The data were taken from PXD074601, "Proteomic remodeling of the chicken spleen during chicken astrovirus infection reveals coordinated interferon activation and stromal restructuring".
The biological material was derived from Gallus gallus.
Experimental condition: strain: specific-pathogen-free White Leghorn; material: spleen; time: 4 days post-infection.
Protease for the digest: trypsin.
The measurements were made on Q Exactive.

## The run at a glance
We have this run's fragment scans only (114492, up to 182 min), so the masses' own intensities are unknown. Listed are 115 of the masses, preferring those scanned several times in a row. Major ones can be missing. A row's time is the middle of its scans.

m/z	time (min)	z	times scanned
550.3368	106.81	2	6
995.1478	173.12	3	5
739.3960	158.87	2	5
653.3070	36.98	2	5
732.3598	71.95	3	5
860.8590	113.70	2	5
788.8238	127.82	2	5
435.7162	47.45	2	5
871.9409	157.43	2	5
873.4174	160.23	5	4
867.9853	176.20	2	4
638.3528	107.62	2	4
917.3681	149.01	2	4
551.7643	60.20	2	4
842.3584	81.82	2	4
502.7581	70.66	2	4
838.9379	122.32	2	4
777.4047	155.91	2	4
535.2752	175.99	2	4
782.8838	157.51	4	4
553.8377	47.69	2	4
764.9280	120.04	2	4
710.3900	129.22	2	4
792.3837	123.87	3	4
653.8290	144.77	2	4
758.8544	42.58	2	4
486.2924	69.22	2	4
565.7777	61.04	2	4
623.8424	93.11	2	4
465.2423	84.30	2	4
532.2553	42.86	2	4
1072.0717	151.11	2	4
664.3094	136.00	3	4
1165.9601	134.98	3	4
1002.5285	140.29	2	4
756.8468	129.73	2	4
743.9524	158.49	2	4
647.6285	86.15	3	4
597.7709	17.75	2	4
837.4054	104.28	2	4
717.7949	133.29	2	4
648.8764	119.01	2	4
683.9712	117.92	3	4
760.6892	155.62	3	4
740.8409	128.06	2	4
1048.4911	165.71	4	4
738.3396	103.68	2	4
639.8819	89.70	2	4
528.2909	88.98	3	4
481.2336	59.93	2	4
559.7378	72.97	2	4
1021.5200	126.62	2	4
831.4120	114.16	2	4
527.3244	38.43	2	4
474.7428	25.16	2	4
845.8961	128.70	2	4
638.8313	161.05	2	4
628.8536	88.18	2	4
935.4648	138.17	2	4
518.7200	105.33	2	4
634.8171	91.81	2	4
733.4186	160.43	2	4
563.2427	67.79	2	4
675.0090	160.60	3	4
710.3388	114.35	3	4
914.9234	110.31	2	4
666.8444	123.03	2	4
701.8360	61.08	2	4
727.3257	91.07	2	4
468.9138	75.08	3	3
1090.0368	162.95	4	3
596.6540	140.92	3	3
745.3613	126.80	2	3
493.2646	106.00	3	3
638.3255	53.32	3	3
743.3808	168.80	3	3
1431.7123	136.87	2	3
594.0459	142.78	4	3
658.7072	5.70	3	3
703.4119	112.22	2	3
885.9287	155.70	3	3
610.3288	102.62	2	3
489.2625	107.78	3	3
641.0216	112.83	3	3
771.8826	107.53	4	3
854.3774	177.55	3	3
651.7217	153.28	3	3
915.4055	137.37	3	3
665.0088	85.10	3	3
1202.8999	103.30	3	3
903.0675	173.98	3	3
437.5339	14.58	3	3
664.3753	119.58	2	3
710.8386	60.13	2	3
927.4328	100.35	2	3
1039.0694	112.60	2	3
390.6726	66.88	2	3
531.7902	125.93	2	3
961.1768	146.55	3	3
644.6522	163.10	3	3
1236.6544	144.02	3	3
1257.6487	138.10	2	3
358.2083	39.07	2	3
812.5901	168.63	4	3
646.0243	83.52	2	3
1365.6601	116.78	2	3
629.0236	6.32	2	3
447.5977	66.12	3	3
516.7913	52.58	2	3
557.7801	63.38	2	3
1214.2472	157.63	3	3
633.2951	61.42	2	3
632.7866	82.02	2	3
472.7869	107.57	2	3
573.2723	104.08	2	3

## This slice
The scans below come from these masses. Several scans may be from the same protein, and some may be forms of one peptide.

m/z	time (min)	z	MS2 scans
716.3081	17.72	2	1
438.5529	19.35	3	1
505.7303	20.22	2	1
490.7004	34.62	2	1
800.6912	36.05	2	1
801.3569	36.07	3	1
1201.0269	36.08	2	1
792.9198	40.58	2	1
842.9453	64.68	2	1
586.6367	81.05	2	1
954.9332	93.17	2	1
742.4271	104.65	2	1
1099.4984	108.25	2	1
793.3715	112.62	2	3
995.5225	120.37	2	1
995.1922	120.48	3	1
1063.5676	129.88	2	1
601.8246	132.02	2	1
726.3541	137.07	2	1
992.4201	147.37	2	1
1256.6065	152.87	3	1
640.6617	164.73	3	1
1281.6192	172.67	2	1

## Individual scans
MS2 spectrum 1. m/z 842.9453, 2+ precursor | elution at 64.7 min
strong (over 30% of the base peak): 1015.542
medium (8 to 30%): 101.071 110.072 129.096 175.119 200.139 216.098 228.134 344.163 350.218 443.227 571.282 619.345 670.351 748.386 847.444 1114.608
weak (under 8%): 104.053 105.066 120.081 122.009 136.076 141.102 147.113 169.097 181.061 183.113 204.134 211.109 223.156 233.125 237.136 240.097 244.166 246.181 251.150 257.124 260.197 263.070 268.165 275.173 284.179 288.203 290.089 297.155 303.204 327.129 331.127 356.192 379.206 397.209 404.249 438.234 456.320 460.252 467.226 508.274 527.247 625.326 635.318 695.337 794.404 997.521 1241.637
Labelled peaks: {"y(1) +K": 147.113, "y(2) +G": 204.134, "y(3) +V": 303.204, "y(4) +T": 404.249, "y(6) +SQ": 619.345, "y(7) +E": 748.386, "y(8) +V": 847.444, "y(10) +PA": 1015.542, "y(10)++": 508.274, "y(11) +V": 1114.608, "b(2) +NL": 228.134, "b(4) +SQ": 443.227, "b(5) +Q": 571.282, "b(6) +V": 670.351, "y(10)-H2O": 997.521, "b(2)-NH3": 211.109, "b(3)-H2O": 297.155, "a(2)": 200.139, "int. PA-CO": 141.102, "int. PA": 169.097, "int. SQ": 216.098, "int. QQ": 257.124, "int. VPA": 268.165, "int. QQV": 356.192, "int. PAVE": 397.209, "imm. Q": 101.071}
Sequence: NLSQQVPAVESQTVGK 99%

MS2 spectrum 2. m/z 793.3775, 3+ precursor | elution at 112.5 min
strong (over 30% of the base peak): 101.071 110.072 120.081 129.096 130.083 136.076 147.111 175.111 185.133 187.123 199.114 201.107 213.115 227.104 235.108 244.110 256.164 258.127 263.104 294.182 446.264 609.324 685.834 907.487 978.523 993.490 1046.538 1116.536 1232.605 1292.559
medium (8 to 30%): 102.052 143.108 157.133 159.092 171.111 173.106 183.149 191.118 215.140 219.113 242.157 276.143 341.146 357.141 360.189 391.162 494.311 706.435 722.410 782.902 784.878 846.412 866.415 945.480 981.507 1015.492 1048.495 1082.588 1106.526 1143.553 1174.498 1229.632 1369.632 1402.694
Labelled peaks: {"y(1) +K": 147.111, "y(4) +GLE": 446.264, "y(5) +Y": 609.324, "y(6) +L": 722.410, "y(8) +GQ": 907.487, "y(9) +A": 978.523, "y(17)++": 993.490, "b(2) +DF": 263.104, "b(3) +Q": 391.162, "b(19)-H2O++": 1106.526, "a(2)": 235.108, "imm. Q": 101.071, "imm. F": 120.081, "imm. Y": 136.076}
Sequence: DFQEETIKDYEAGQLYGLEK via the M+2 peak 90%

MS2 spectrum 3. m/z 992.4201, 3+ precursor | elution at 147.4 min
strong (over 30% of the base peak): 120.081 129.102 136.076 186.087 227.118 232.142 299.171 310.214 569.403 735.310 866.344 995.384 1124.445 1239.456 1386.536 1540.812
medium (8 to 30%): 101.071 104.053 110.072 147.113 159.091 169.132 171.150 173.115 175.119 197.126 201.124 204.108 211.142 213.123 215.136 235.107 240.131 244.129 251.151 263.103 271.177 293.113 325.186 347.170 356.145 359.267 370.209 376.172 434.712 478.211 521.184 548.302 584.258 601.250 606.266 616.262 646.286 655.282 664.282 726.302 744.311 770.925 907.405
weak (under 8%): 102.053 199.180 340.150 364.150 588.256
Labelled peaks: {"y(1) +R": 175.119, "y(2) +G": 232.142, "y(3) +D": 347.170, "y(4) +M": 478.211, "y(5) +Q": 606.266, "y(6) +E": 735.310, "y(7) +M": 866.344, "y(8) +E": 995.384, "y(9) +E": 1124.445, "y(10) +D": 1239.456, "y(11) +F": 1386.536, "b(6)": 744.311, "b(11)++": 664.282, "y(5)-H2O": 588.256, "b(2)-NH3": 240.131, "b(2)-H2O++": 120.081, "b(6)-H2O": 726.302, "b(6)-NH3++": 364.150, "b(11)-H2O++": 655.282, "a(1)": 101.071, "int. DF-CO": 235.107, "int. KD": 244.129, "int. DF": 263.103, "int. EPE": 356.145, "int. FDEE": 521.184, "int. PEELD": 584.258, "imm. M": 104.053}
Sequence: QKDQDEPEELDFLFDEEMEQMDGR via the M+2 peak 99%

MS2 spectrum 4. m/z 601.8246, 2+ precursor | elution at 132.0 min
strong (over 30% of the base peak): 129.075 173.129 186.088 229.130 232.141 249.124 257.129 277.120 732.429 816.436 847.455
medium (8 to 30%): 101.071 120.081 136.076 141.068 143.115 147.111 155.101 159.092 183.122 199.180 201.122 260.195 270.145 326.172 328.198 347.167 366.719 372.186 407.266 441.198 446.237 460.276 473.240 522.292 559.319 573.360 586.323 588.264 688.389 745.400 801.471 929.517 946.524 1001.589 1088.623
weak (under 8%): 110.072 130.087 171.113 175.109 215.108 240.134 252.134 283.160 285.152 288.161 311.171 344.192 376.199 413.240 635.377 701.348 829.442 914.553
Labelled peaks: {"y(1) +K": 147.111, "y(2) +L": 260.195, "y(3) +F": 407.266, "y(4) +D": 522.292, "y(5) +L": 635.377, "y(6) +P": 732.429, "y(6)++": 366.719, "y(7) +D": 847.455, "y(8) +V": 946.524, "b(3) +AGG": 186.088, "y(1)-NH3": 130.087, "y(7)-H2O": 829.442, "a(2)": 101.071, "int. DPL": 326.172, "int. DPLD": 441.198, "int. PLDF": 473.240, "int. PLDFL": 586.323, "imm. F": 120.081}
Sequence: AGGAVDPLDFLK 99%
Further peaks fit a co-eluting peptide: LSSLLDLALEK (2+), giving b(2) 201.122, y(4) 460.276, y(5) 573.360, y(6) 688.389, y(7) 801.471, y(8) 914.553, y(9) 1001.589, y(10) 1088.623

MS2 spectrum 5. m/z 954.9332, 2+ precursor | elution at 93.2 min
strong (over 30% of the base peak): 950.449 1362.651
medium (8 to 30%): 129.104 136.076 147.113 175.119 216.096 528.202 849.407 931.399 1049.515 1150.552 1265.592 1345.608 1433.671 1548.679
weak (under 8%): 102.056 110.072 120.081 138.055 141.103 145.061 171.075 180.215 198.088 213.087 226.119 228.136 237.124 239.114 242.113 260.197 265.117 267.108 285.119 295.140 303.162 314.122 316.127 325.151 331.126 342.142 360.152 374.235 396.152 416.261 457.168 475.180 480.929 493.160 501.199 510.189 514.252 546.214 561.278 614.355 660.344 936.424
Labelled peaks: {"y(1) +R": 175.119, "y(3) +LQ": 416.261, "y(7)": 849.407, "y(8) +T": 950.449, "y(9) +V": 1049.515, "y(10) +T": 1150.552, "y(11) +D": 1265.592, "y(12) +P": 1362.651, "y(13) +A": 1433.671, "b(2) +GS": 145.061, "b(4) +NT": 360.152, "b(5) +D": 475.180, "b(6) +A": 546.214, "y(12)-NH3": 1345.608, "b(4)-H2O": 342.142, "b(5)-H2O": 457.168, "b(6)-H2O": 528.202, "int. NT-H2O": 198.088, "int. PD": 213.087, "int. NT": 216.096, "int. NTD": 331.126, "int. PDTVT": 514.252}
Sequence: GSNTDAPDTVTGNC[+45.9877]LLQR via the M+1 peak 99%

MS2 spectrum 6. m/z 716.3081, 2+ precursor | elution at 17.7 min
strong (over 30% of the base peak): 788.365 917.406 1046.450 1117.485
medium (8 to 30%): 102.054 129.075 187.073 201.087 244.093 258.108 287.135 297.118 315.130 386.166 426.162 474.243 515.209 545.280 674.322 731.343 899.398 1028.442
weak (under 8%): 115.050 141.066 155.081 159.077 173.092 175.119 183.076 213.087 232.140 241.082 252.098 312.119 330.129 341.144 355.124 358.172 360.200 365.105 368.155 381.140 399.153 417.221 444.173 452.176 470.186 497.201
Labelled peaks: {"y(1) +R": 175.119, "y(2) +G": 232.140, "y(4) +GA": 360.200, "y(5) +G": 417.221, "y(6) +G": 474.243, "y(7) +A": 545.280, "y(8) +E": 674.322, "y(9) +G": 731.343, "y(10) +G": 788.365, "y(11) +E": 917.406, "y(12) +E": 1046.450, "y(13) +A": 1117.485, "b(4)": 315.130, "b(5) +A": 386.166, "b(6) +E": 515.209, "y(11)-H2O": 899.398, "y(12)-H2O": 1028.442, "b(4)-H2O": 297.118, "b(5)-H2O": 368.155, "b(6)-H2O": 497.201, "a(4)": 287.135, "a(5)": 358.172, "int. GG": 115.050, "int. GE-CO": 159.077, "int. EA-CO": 173.092, "int. EA-H2O": 183.076, "int. GE": 187.073, "int. EA": 201.087, "int. GGE": 244.093, "int. GEA": 258.108, "int. EAE-H2O": 312.119, "int. EAE": 330.129, "imm. E": 102.054}
Sequence: AGGEAEEGGEAGGGAGR 99%

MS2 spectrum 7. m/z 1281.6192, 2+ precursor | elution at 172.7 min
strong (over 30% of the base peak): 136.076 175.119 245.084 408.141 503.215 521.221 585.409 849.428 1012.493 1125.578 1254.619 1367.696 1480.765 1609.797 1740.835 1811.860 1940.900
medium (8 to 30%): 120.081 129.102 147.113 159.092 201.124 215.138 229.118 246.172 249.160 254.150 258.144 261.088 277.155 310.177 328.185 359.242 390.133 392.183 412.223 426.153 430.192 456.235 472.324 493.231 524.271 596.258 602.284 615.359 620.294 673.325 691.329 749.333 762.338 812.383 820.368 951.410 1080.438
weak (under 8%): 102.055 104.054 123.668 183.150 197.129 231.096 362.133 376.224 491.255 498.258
Labelled peaks: {"y(1) +R": 175.119, "y(3) +LA": 359.242, "y(4) +L": 472.324, "y(5) +L": 585.409, "y(7) +C[+45.9877]D": 849.428, "y(8) +Y": 1012.493, "y(9) +L": 1125.578, "y(10) +E": 1254.619, "y(11) +L": 1367.696, "y(12) +I": 1480.765, "b(3) +EDY": 408.141, "b(4) +L": 521.221, "b(5) +V": 620.294, "b(6) +E": 749.333, "b(7) +A": 820.368, "b(8) +M": 951.410, "b(9) +E": 1080.438, "b(3)-H2O": 390.133, "b(4)-H2O": 503.215, "b(5)-H2O": 602.284, "a(1)": 102.055, "a(4)": 493.231, "int. VE-CO": 201.124, "int. VE": 229.118, "int. YL-CO": 249.160, "int. ME": 261.088, "int. YL": 277.155, "int. YLV": 376.224, "int. DYL": 392.183, "int. LYC[+45.9877]": 426.153, "imm. M": 104.054, "imm. Y": 136.076}
Sequence: EDYLVEAMEILELYC[+45.9877]DLLLAR via the M+2 peak 99%

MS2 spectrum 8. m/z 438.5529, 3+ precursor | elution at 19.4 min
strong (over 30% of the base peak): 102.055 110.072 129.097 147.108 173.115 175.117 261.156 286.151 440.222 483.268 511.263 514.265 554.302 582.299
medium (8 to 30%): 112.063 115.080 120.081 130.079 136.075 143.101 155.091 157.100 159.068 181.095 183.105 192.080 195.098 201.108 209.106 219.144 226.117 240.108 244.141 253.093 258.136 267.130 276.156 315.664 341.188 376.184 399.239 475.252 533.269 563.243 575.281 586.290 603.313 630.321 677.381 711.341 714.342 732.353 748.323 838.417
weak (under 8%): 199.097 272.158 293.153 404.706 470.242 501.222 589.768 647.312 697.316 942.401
Labelled peaks: {"y(2) +NK": 261.156, "y(3) +D": 376.184, "y(4) +V": 475.252, "y(5) +Q": 603.313, "y(6) +E": 732.353, "b(2) +RE": 286.151, "b(4) +PG": 440.222, "b(5) +A": 511.263, "b(6) +A": 582.299, "b(7) +E": 711.341, "y(5)-H2O++": 293.153, "y(6)-H2O": 714.342, "a(5)": 483.268, "a(6)": 554.302, "int. PGA": 226.117, "imm. E": 102.055}
Sequence: REPGAAEQVDNK 99%

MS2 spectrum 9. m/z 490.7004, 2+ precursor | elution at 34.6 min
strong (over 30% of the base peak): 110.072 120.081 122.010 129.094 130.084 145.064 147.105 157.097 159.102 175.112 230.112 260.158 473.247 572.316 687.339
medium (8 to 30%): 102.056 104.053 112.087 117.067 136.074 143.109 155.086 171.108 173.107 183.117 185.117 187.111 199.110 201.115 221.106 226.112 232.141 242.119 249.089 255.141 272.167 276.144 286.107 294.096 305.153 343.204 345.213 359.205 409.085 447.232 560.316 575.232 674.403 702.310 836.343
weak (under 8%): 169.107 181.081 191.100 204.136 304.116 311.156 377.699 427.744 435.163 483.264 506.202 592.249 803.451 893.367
Labelled peaks: {"y(2) +PR": 272.167, "y(3) +S": 359.205, "y(4) +N": 473.247, "y(5) +V": 572.316, "y(6) +D": 687.339, "y(7) +C[+45.9877]": 836.343, "y(8) +G": 893.367, "b(4)": 409.085, "y(2)-NH3": 255.141, "a(2)": 117.067, "imm. R-NH3": 112.087}
Sequence: SGC[+45.9877]DVNSPR 99%

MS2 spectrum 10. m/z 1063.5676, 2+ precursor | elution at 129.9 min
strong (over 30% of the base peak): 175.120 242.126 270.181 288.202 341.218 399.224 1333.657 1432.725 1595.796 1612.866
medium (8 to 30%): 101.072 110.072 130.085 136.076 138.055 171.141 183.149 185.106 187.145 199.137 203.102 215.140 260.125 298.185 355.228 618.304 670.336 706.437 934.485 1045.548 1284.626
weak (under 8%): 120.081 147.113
Labelled peaks: {"y(1) +R": 175.120, "y(2) +L": 288.202, "y(8)": 934.485, "y(13)": 1333.657, "y(14) +V": 1432.725, "y(15) +Y": 1595.796, "b(2) +TI": 215.140, "b(4)-H2O": 399.224, "a(2)": 187.145, "int. TT": 203.102, "imm. Y": 136.076}
Sequence: TITTLYVGGLGDTITESDLR via the M+1 peak 90%

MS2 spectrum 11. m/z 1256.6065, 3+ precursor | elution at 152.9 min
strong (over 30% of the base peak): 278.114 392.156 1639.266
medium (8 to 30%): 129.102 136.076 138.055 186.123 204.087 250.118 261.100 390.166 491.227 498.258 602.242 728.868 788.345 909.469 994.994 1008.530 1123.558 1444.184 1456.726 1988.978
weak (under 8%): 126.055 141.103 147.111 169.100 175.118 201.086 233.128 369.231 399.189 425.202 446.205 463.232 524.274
Labelled peaks: {"y(1) +K": 147.111, "y(8)": 909.469, "y(9) +V": 1008.530, "y(10) +D": 1123.558, "y(19)": 1988.978, "y(19)++": 994.994, "y(31)++": 1639.266, "b(2) +NY": 278.114, "b(3) +N": 392.156, "b(4) +V": 491.227, "y(1)-H2O": 129.102, "a(2)": 250.118, "int. AE": 201.086, "int. PYE": 390.166, "int. PDSV": 399.189, "int. PYEPD": 602.242, "imm. Y": 136.076}
Sequence: NYNVPYEPDSVVMAEAPAGVEADLIDVGFTDDVKK 60%; alternatively another sequence or form 40%

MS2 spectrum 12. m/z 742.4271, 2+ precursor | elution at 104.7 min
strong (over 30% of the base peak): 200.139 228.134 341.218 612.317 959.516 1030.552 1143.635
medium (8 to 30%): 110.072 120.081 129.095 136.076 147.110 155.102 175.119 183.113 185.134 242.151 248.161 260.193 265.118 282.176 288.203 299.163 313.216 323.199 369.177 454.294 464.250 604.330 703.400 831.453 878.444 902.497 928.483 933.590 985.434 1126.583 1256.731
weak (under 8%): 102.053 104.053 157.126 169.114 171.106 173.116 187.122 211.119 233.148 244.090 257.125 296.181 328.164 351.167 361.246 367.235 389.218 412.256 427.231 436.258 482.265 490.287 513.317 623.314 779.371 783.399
Labelled peaks: {"y(2) +TK": 248.161, "y(3) +L": 361.246, "y(4) +E": 490.287, "y(5) +N": 604.330, "y(6) +V": 703.400, "y(7) +Q": 831.453, "y(8) +A": 902.497, "y(9) +G": 959.516, "y(10) +A": 1030.552, "y(11) +L": 1143.635, "y(12) +L": 1256.731, "b(2) +NL": 228.134, "b(3) +L": 341.218, "a(2)": 200.139, "int. LAG": 242.151, "int. GAQ": 257.125, "int. AGAQ": 328.164, "imm. E": 102.053}
Sequence: NLLLAGAQVNELTK 99%

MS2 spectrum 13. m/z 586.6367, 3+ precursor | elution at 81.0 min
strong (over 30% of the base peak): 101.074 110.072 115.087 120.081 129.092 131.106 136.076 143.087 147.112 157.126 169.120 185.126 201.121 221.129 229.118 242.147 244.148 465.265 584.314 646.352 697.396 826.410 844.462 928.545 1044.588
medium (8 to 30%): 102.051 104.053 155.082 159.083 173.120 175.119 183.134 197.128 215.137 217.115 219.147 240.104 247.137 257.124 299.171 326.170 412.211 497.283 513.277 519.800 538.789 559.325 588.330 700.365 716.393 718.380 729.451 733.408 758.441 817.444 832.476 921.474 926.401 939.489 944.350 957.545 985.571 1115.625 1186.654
Labelled peaks: {"y(1) +K": 147.112, "y(5)": 513.277, "y(6) +A": 584.314, "y(7) +L": 697.396, "y(8) +F": 844.462, "y(9) +L": 957.545, "y(10) +S": 1044.588, "y(11) +A": 1115.625, "y(12) +A": 1186.654, "y(2)-NH3": 201.121, "a(2)": 115.087, "int. AGAG": 257.124, "imm. H": 110.072, "imm. F": 120.081}
Sequence: AAGAGNEAASLFLATHGAK via the M+1 peak 98%

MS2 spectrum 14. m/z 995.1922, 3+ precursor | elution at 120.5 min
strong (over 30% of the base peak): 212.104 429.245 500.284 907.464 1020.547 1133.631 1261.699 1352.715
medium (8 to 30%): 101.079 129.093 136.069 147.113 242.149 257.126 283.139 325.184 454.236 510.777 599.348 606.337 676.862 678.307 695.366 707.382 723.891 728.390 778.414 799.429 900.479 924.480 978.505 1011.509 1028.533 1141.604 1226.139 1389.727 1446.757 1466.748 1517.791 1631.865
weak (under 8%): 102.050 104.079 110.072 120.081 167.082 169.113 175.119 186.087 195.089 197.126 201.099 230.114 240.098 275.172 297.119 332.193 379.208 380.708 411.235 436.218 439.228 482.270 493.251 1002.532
Labelled peaks: {"y(1) +K": 147.113, "y(2) +Q": 275.172, "y(3) +G": 332.193, "y(4) +P": 429.245, "y(5) +A": 500.284, "y(6) +V": 599.348, "y(7) +E": 728.390, "y(8) +A": 799.429, "y(9) +T": 900.479, "y(10) +Q": 1028.533, "y(11) +I": 1141.604, "y(13) +PN": 1352.715, "y(13)++": 676.862, "y(14) +N": 1466.748, "b(2) +HG": 195.089, "b(4) +LA": 379.208, "b(5) +N": 493.251, "b(6) +L": 606.337, "b(7) +T": 707.382, "b(8) +A": 778.414, "b(9) +E": 907.464, "b(9)++": 454.236, "b(10) +L": 1020.547, "b(10)++": 510.777, "b(11) +L": 1133.631, "b(12) +Q": 1261.699, "b(13) +Q": 1389.727, "b(13)++": 695.366, "b(14) +G": 1446.757, "b(14)++": 723.891, "b(15) +A": 1517.791, "b(16) +N": 1631.865, "b(19)++ +PNI": 978.505, "y(4)-H2O": 411.235, "y(10)-NH3": 1011.509, "b(8)-H2O++": 380.708, "b(10)-H2O": 1002.532, "int. AN": 186.087, "int. NP": 212.104, "int. QT": 230.114, "int. LQ": 242.149, "int. QQ": 257.126, "int. ANP": 283.139, "int. PNI": 325.184, "int. NPNI": 439.228, "imm. H": 110.072}
Sequence: HGLANLTAELLQQGANPNIQTAEVAPGQK 99%

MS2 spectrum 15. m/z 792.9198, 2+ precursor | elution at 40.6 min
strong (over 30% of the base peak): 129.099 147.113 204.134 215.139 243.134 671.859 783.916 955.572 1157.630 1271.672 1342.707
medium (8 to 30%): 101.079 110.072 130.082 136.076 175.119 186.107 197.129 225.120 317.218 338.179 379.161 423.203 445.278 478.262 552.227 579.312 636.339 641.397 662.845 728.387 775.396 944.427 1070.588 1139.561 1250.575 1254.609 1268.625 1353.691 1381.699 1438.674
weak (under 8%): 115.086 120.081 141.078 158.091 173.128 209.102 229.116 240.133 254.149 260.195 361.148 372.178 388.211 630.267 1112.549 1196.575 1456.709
Labelled peaks: {"y(1) +K": 147.113, "y(2) +G": 204.134, "y(3) +L": 317.218, "y(5) +GA": 445.278, "y(7) +PV": 641.397, "y(10) +GTR": 955.572, "y(11) +D": 1070.588, "y(12) +S": 1157.630, "y(12)++": 579.312, "y(13) +N": 1271.672, "y(13)++": 636.339, "y(14) +A": 1342.707, "y(14)++": 671.859, "b(2) +EI": 243.134, "b(6)": 630.267, "b(13)": 1268.625, "b(14) +L": 1381.699, "y(14)-H2O++": 662.845, "b(2)-H2O": 225.120, "a(2)": 215.139, "prec-H2O++": 783.916, "int. PV": 197.129, "int. PVG": 254.149}
Sequence: EIANSDGTRPVGALGK 99%

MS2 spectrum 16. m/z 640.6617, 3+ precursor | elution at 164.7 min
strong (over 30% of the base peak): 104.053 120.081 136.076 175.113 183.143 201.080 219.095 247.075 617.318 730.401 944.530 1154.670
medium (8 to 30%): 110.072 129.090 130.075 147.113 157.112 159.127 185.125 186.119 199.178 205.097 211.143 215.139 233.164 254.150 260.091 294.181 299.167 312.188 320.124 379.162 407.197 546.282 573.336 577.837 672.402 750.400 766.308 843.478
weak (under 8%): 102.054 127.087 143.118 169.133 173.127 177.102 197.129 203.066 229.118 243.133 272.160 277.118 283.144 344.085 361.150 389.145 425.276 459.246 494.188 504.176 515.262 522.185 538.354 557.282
Labelled peaks: {"y(3) +FHR": 459.246, "y(4) +S": 546.282, "y(5) +A": 617.318, "y(6) +I": 730.401, "y(7) +L": 843.478, "y(8) +T": 944.530, "y(10) +PI": 1154.670, "y(10)++": 577.837, "b(2) +MD": 247.075, "b(7)": 766.308, "int. GF-CO": 177.102, "int. IT-H2O": 197.129, "int. DS": 203.066, "int. GF": 205.097, "int. LP": 211.143, "int. IT": 215.139, "int. IAS-H2O": 254.150, "int. IAS": 272.160, "int. DGF": 320.124, "int. LPIT": 425.276, "imm. M": 104.053, "imm. H": 110.072, "imm. F": 120.081}
Sequence: MDSDGFLPITLIASFHR 99%

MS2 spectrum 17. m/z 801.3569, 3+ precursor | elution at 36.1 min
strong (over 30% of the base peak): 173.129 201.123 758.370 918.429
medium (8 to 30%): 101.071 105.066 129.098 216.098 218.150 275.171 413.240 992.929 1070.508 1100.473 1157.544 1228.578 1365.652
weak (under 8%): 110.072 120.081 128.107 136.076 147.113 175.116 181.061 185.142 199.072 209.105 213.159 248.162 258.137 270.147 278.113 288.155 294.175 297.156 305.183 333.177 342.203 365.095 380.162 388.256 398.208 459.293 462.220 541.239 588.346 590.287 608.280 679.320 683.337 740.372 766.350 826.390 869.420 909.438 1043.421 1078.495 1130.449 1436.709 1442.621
Labelled peaks: {"y(1) +K": 147.113, "y(2) +A": 218.150, "y(3) +D": 333.177, "y(4) +E": 462.220, "y(7) +PAQ": 758.370, "y(10) +PSQ": 1070.508, "y(11) +S": 1157.544, "y(12) +A": 1228.578, "y(13) +H": 1365.652, "y(16)++ +SQA": 826.390, "y(18)++ +PS": 918.429, "y(19)++ +C[+45.9877]": 992.929, "y(21)++ +SQ": 1100.473, "b(2) +TV": 201.123, "b(3) +S": 288.155, "b(3)-H2O": 270.147, "b(4)-H2O": 398.208, "a(2)": 173.129, "int. AH": 209.105, "int. SQ": 216.098, "int. QPA": 297.156, "int. SQC[+45.9877]": 365.095, "int. PSSQAH": 608.280, "imm. Q": 101.071, "imm. H": 110.072}
Sequence: TVSQC[+45.9877]PSSQAHASPSQPAQEDAK via the M+2 peak 99%

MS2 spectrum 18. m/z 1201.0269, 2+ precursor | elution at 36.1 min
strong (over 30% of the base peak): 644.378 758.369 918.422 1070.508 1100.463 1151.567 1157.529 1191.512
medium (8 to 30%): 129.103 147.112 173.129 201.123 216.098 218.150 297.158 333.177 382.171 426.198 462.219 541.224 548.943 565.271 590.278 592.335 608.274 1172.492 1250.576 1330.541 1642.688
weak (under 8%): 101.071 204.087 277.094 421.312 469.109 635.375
Labelled peaks: {"y(1) +K": 147.112, "y(2) +A": 218.150, "y(3) +D": 333.177, "y(4) +E": 462.219, "y(5) +Q": 590.278, "y(7) +PA": 758.369, "y(10) +PSQ": 1070.508, "y(11) +S": 1157.529, "y(18)++": 918.422, "y(21)++ +SQC[+45.9877]": 1100.463, "b(2) +TV": 201.123, "b(11)": 1172.492, "b(13) +AS": 1330.541, "b(16) +PSQ": 1642.688, "y(1)-H2O": 129.103, "a(2)": 173.129, "prec-H2O++": 1191.512, "int. SQ": 216.098, "int. QPA": 297.158, "int. PAQE": 426.198, "int. PAQED": 541.224, "int. PSSQAH": 608.274, "imm. Q": 101.071}
Sequence: TVSQC[+45.9877]PSSQAHASPSQPAQEDAK via the M+1 peak 99%

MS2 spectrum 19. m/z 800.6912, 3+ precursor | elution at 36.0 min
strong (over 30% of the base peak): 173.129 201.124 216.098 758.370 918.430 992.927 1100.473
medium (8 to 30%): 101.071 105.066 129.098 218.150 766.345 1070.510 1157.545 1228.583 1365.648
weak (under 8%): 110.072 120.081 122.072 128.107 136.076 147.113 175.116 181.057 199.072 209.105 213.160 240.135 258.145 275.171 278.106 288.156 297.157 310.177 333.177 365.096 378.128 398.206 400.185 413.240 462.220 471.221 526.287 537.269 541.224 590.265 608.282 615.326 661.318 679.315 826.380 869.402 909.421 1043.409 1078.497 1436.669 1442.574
Labelled peaks: {"y(1) +K": 147.113, "y(2) +A": 218.150, "y(3) +D": 333.177, "y(4) +E": 462.220, "y(6) +AQ": 661.318, "y(7) +P": 758.370, "y(10) +PSQ": 1070.510, "y(11) +S": 1157.545, "y(12) +A": 1228.583, "y(13) +H": 1365.648, "y(14) +A": 1436.669, "y(16)++ +SQ": 826.380, "y(18)++ +PS": 918.430, "y(19)++ +C[+45.9877]": 992.927, "y(21)++ +SQ": 1100.473, "b(2) +TV": 201.124, "b(3) +S": 288.156, "y(8)-NH3": 869.402, "y(18)-H2O++": 909.421, "b(4)-H2O": 398.206, "a(2)": 173.129, "int. AH": 209.105, "int. SQ": 216.098, "int. QPA": 297.157, "int. SQC[+45.9877]": 365.096, "int. PSSQ": 400.185, "int. PSSQA": 471.221, "int. PAQED": 541.224, "int. PSSQAH": 608.282, "imm. Q": 101.071, "imm. H": 110.072}
Sequence: TVSQC[+45.9877]PSSQAHASPSQPAQEDAK 99%

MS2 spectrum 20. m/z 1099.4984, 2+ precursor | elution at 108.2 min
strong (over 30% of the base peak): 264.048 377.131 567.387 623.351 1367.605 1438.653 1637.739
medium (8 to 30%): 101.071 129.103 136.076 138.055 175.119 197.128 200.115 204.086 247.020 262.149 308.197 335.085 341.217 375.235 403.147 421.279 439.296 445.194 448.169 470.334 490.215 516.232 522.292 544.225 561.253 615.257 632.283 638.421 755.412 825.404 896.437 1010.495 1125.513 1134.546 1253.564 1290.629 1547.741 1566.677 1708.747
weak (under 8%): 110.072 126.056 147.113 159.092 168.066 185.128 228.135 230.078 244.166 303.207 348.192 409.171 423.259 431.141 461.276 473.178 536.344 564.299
Labelled peaks: {"y(1) +R": 175.119, "y(2) +S": 262.149, "y(3) +I": 375.235, "y(5) +TF": 623.351, "y(7) +SD": 825.404, "y(8) +A": 896.437, "y(9) +N": 1010.495, "y(10) +D": 1125.513, "y(11) +Q": 1253.564, "y(12) +N": 1367.605, "y(13) +A": 1438.653, "y(15) +AQ": 1637.739, "b(2) +C[+45.9877]N": 264.048, "b(3) +L": 377.131, "b(4) +L": 490.215, "b(5) +A": 561.253, "b(6) +A": 632.283, "b(2)-NH3": 247.020, "b(5)-NH3": 544.225, "b(6)-NH3": 615.257, "int. LA": 185.128, "int. NL": 228.135, "int. DN": 230.078, "int. NLL": 341.217, "int. FIS": 348.192, "imm. Q": 101.071}
Sequence: C[+45.9877]NLLAAQANQDNASDTFISR 99%

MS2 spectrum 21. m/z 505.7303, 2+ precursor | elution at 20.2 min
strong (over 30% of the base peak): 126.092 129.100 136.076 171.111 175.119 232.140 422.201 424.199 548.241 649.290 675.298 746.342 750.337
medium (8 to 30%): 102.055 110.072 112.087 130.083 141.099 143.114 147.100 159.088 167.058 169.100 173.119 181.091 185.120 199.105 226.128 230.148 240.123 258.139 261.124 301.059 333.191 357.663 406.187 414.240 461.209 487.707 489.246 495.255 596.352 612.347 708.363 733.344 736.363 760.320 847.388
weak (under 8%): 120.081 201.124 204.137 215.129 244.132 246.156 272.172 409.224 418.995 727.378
Labelled peaks: {"y(1) +R": 175.119, "y(2) +G": 232.140, "y(5) +GGD": 461.209, "y(6) +S": 548.241, "y(7) +T": 649.290, "y(8) +T": 750.337, "y(9) +P": 847.388, "y(9)++": 424.199, "b(2) +YP": 261.124, "imm. R-NH3": 112.087, "imm. Y": 136.076}
Sequence: YPTTSGGDGR 99%

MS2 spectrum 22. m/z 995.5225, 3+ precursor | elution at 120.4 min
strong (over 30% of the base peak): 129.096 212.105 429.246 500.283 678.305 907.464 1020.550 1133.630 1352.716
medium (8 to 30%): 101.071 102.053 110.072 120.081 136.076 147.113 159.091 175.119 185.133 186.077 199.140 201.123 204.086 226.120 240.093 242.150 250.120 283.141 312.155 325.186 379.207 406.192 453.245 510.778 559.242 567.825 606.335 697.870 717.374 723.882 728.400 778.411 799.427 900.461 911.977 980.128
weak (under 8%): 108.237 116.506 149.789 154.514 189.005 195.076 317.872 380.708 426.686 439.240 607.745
Labelled peaks: {"y(1) +K": 147.113, "y(4) +PGQ": 429.246, "y(5) +A": 500.283, "y(7) +EV": 728.400, "y(8) +A": 799.427, "y(9) +T": 900.461, "y(13)": 1352.716, "b(4)": 379.207, "b(6) +NL": 606.335, "b(8) +TA": 778.411, "b(9) +E": 907.464, "b(10) +L": 1020.550, "b(10)++": 510.778, "b(11) +L": 1133.630, "b(14)++ +QQG": 723.882, "b(8)-H2O++": 380.708, "int. NP": 212.105, "int. APG": 226.120, "int. LQ": 242.150, "int. ANP": 283.141, "int. PNI": 325.186, "int. PNIQ": 453.245, "imm. Q": 101.071, "imm. E": 102.053, "imm. H": 110.072}
Sequence: HGLANLTAELLQQGANPNIQTAEVAPGQK via the M+1 peak 70%; alternatively HGLANLTAELLQQGAN[+0.9840]PNIQTAEVAPGQK 25%
A deamidated peptide is hard to tell from a heavier isotope of the unmodified one.

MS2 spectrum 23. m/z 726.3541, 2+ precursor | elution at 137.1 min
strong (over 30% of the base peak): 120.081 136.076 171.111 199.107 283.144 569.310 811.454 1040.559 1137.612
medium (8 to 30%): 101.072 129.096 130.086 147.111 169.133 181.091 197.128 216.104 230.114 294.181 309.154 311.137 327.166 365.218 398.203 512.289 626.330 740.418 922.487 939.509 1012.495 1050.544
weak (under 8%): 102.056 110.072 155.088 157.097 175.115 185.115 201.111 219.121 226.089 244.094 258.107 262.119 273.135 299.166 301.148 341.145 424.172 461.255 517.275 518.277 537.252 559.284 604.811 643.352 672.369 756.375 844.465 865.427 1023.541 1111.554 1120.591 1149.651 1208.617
Labelled peaks: {"y(1) +K": 147.111, "y(3) +QC[+45.9877]": 424.172, "y(4) +L": 537.252, "y(7) +SQL": 865.427, "y(8) +F": 1012.495, "y(9) +V": 1111.554, "y(10) +P": 1208.617, "y(10)++": 604.811, "b(2) +NE": 244.094, "b(3) +P": 341.145, "y(1)-NH3": 130.086, "imm. Q": 101.072, "imm. E": 102.056, "imm. F": 120.081}
Sequence: NEPVFSQLLQC[+45.9877]K 99%

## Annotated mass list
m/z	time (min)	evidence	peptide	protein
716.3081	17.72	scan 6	AGGEAEEGGEAGGGAGR	LARP1
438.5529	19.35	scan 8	REPGAAEQVDNK	ANKFY1
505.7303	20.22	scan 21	YPTTSGGDGR	LARP1
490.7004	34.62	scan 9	SGC[+45.9877]DVNSPR	ANKFY1
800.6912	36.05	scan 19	TVSQC[+45.9877]PSSQAHASPSQPAQEDAK	LARP1
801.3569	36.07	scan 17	TVSQC[+45.9877]PSSQAHASPSQPAQEDAK via the M+2 peak	LARP1
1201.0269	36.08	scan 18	TVSQC[+45.9877]PSSQAHASPSQPAQEDAK via the M+1 peak	LARP1
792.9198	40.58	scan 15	EIANSDGTRPVGALGK	RBM22
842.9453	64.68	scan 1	NLSQQVPAVESQTVGK	LARP1
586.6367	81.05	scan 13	AAGAGNEAASLFLATHGAK via the M+1 peak	ANKFY1
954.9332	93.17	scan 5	GSNTDAPDTVTGNC[+45.9877]LLQR via the M+1 peak	ANKFY1
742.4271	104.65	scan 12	NLLLAGAQVNELTK	ANKFY1
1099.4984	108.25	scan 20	C[+45.9877]NLLAAQANQDNASDTFISR	ANKFY1
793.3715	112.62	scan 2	DFQEETIKDYEAGQLYGLEK via the M+2 peak	LARP1
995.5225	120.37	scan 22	HGLANLTAELLQQGANPNIQTAEVAPGQK via the M+1 peak (uncertain)	ANKFY1
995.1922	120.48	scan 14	HGLANLTAELLQQGANPNIQTAEVAPGQK	ANKFY1
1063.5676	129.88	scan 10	TITTLYVGGLGDTITESDLR via the M+1 peak	RBM22
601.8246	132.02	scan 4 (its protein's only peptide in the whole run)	AGGAVDPLDFLK	SYNGR3 (rests on one peptide)
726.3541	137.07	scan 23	NEPVFSQLLQC[+45.9877]K	ANKFY1
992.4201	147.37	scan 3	QKDQDEPEELDFLFDEEMEQMDGR via the M+2 peak	LARP1
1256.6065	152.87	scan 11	NYNVPYEPDSVVMAEAPAGVEADLIDVGFTDDVKK (uncertain)	IST1, if the peptide is right
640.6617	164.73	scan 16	MDSDGFLPITLIASFHR	LARP1
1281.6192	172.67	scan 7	EDYLVEAMEILELYC[+45.9877]DLLLAR via the M+2 peak	IST1

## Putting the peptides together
- Scans 1, 2, 3, 6, 16, 17, 18, 19 and 21: 7 peptides of La ribonucleoprotein 1, translational regulator (LARP1, A0A8V0Z015). These scans cover residues 71-87, 391-407, 548-571, 925-944, 991-1000 and 1011-1049 of its 1049 residues.
- Scans 5, 8, 9, 12, 13, 14, 20, 22 and 23: 8 peptides of Ankyrin repeat and FYVE domain containing 1 (ANKFY1, A0A8V1AMB3). These scans cover residues 34-53, 379-390, 447-483, 501-529, 745-753, 857-868 and 922-935 of its 1167 residues.
- Scans 10 and 15: 2 peptides of Pre-mRNA-splicing factor RBM22 (RBM22, Q5ZM16). These scans cover residues 124-139 and 230-249 of its 420 residues.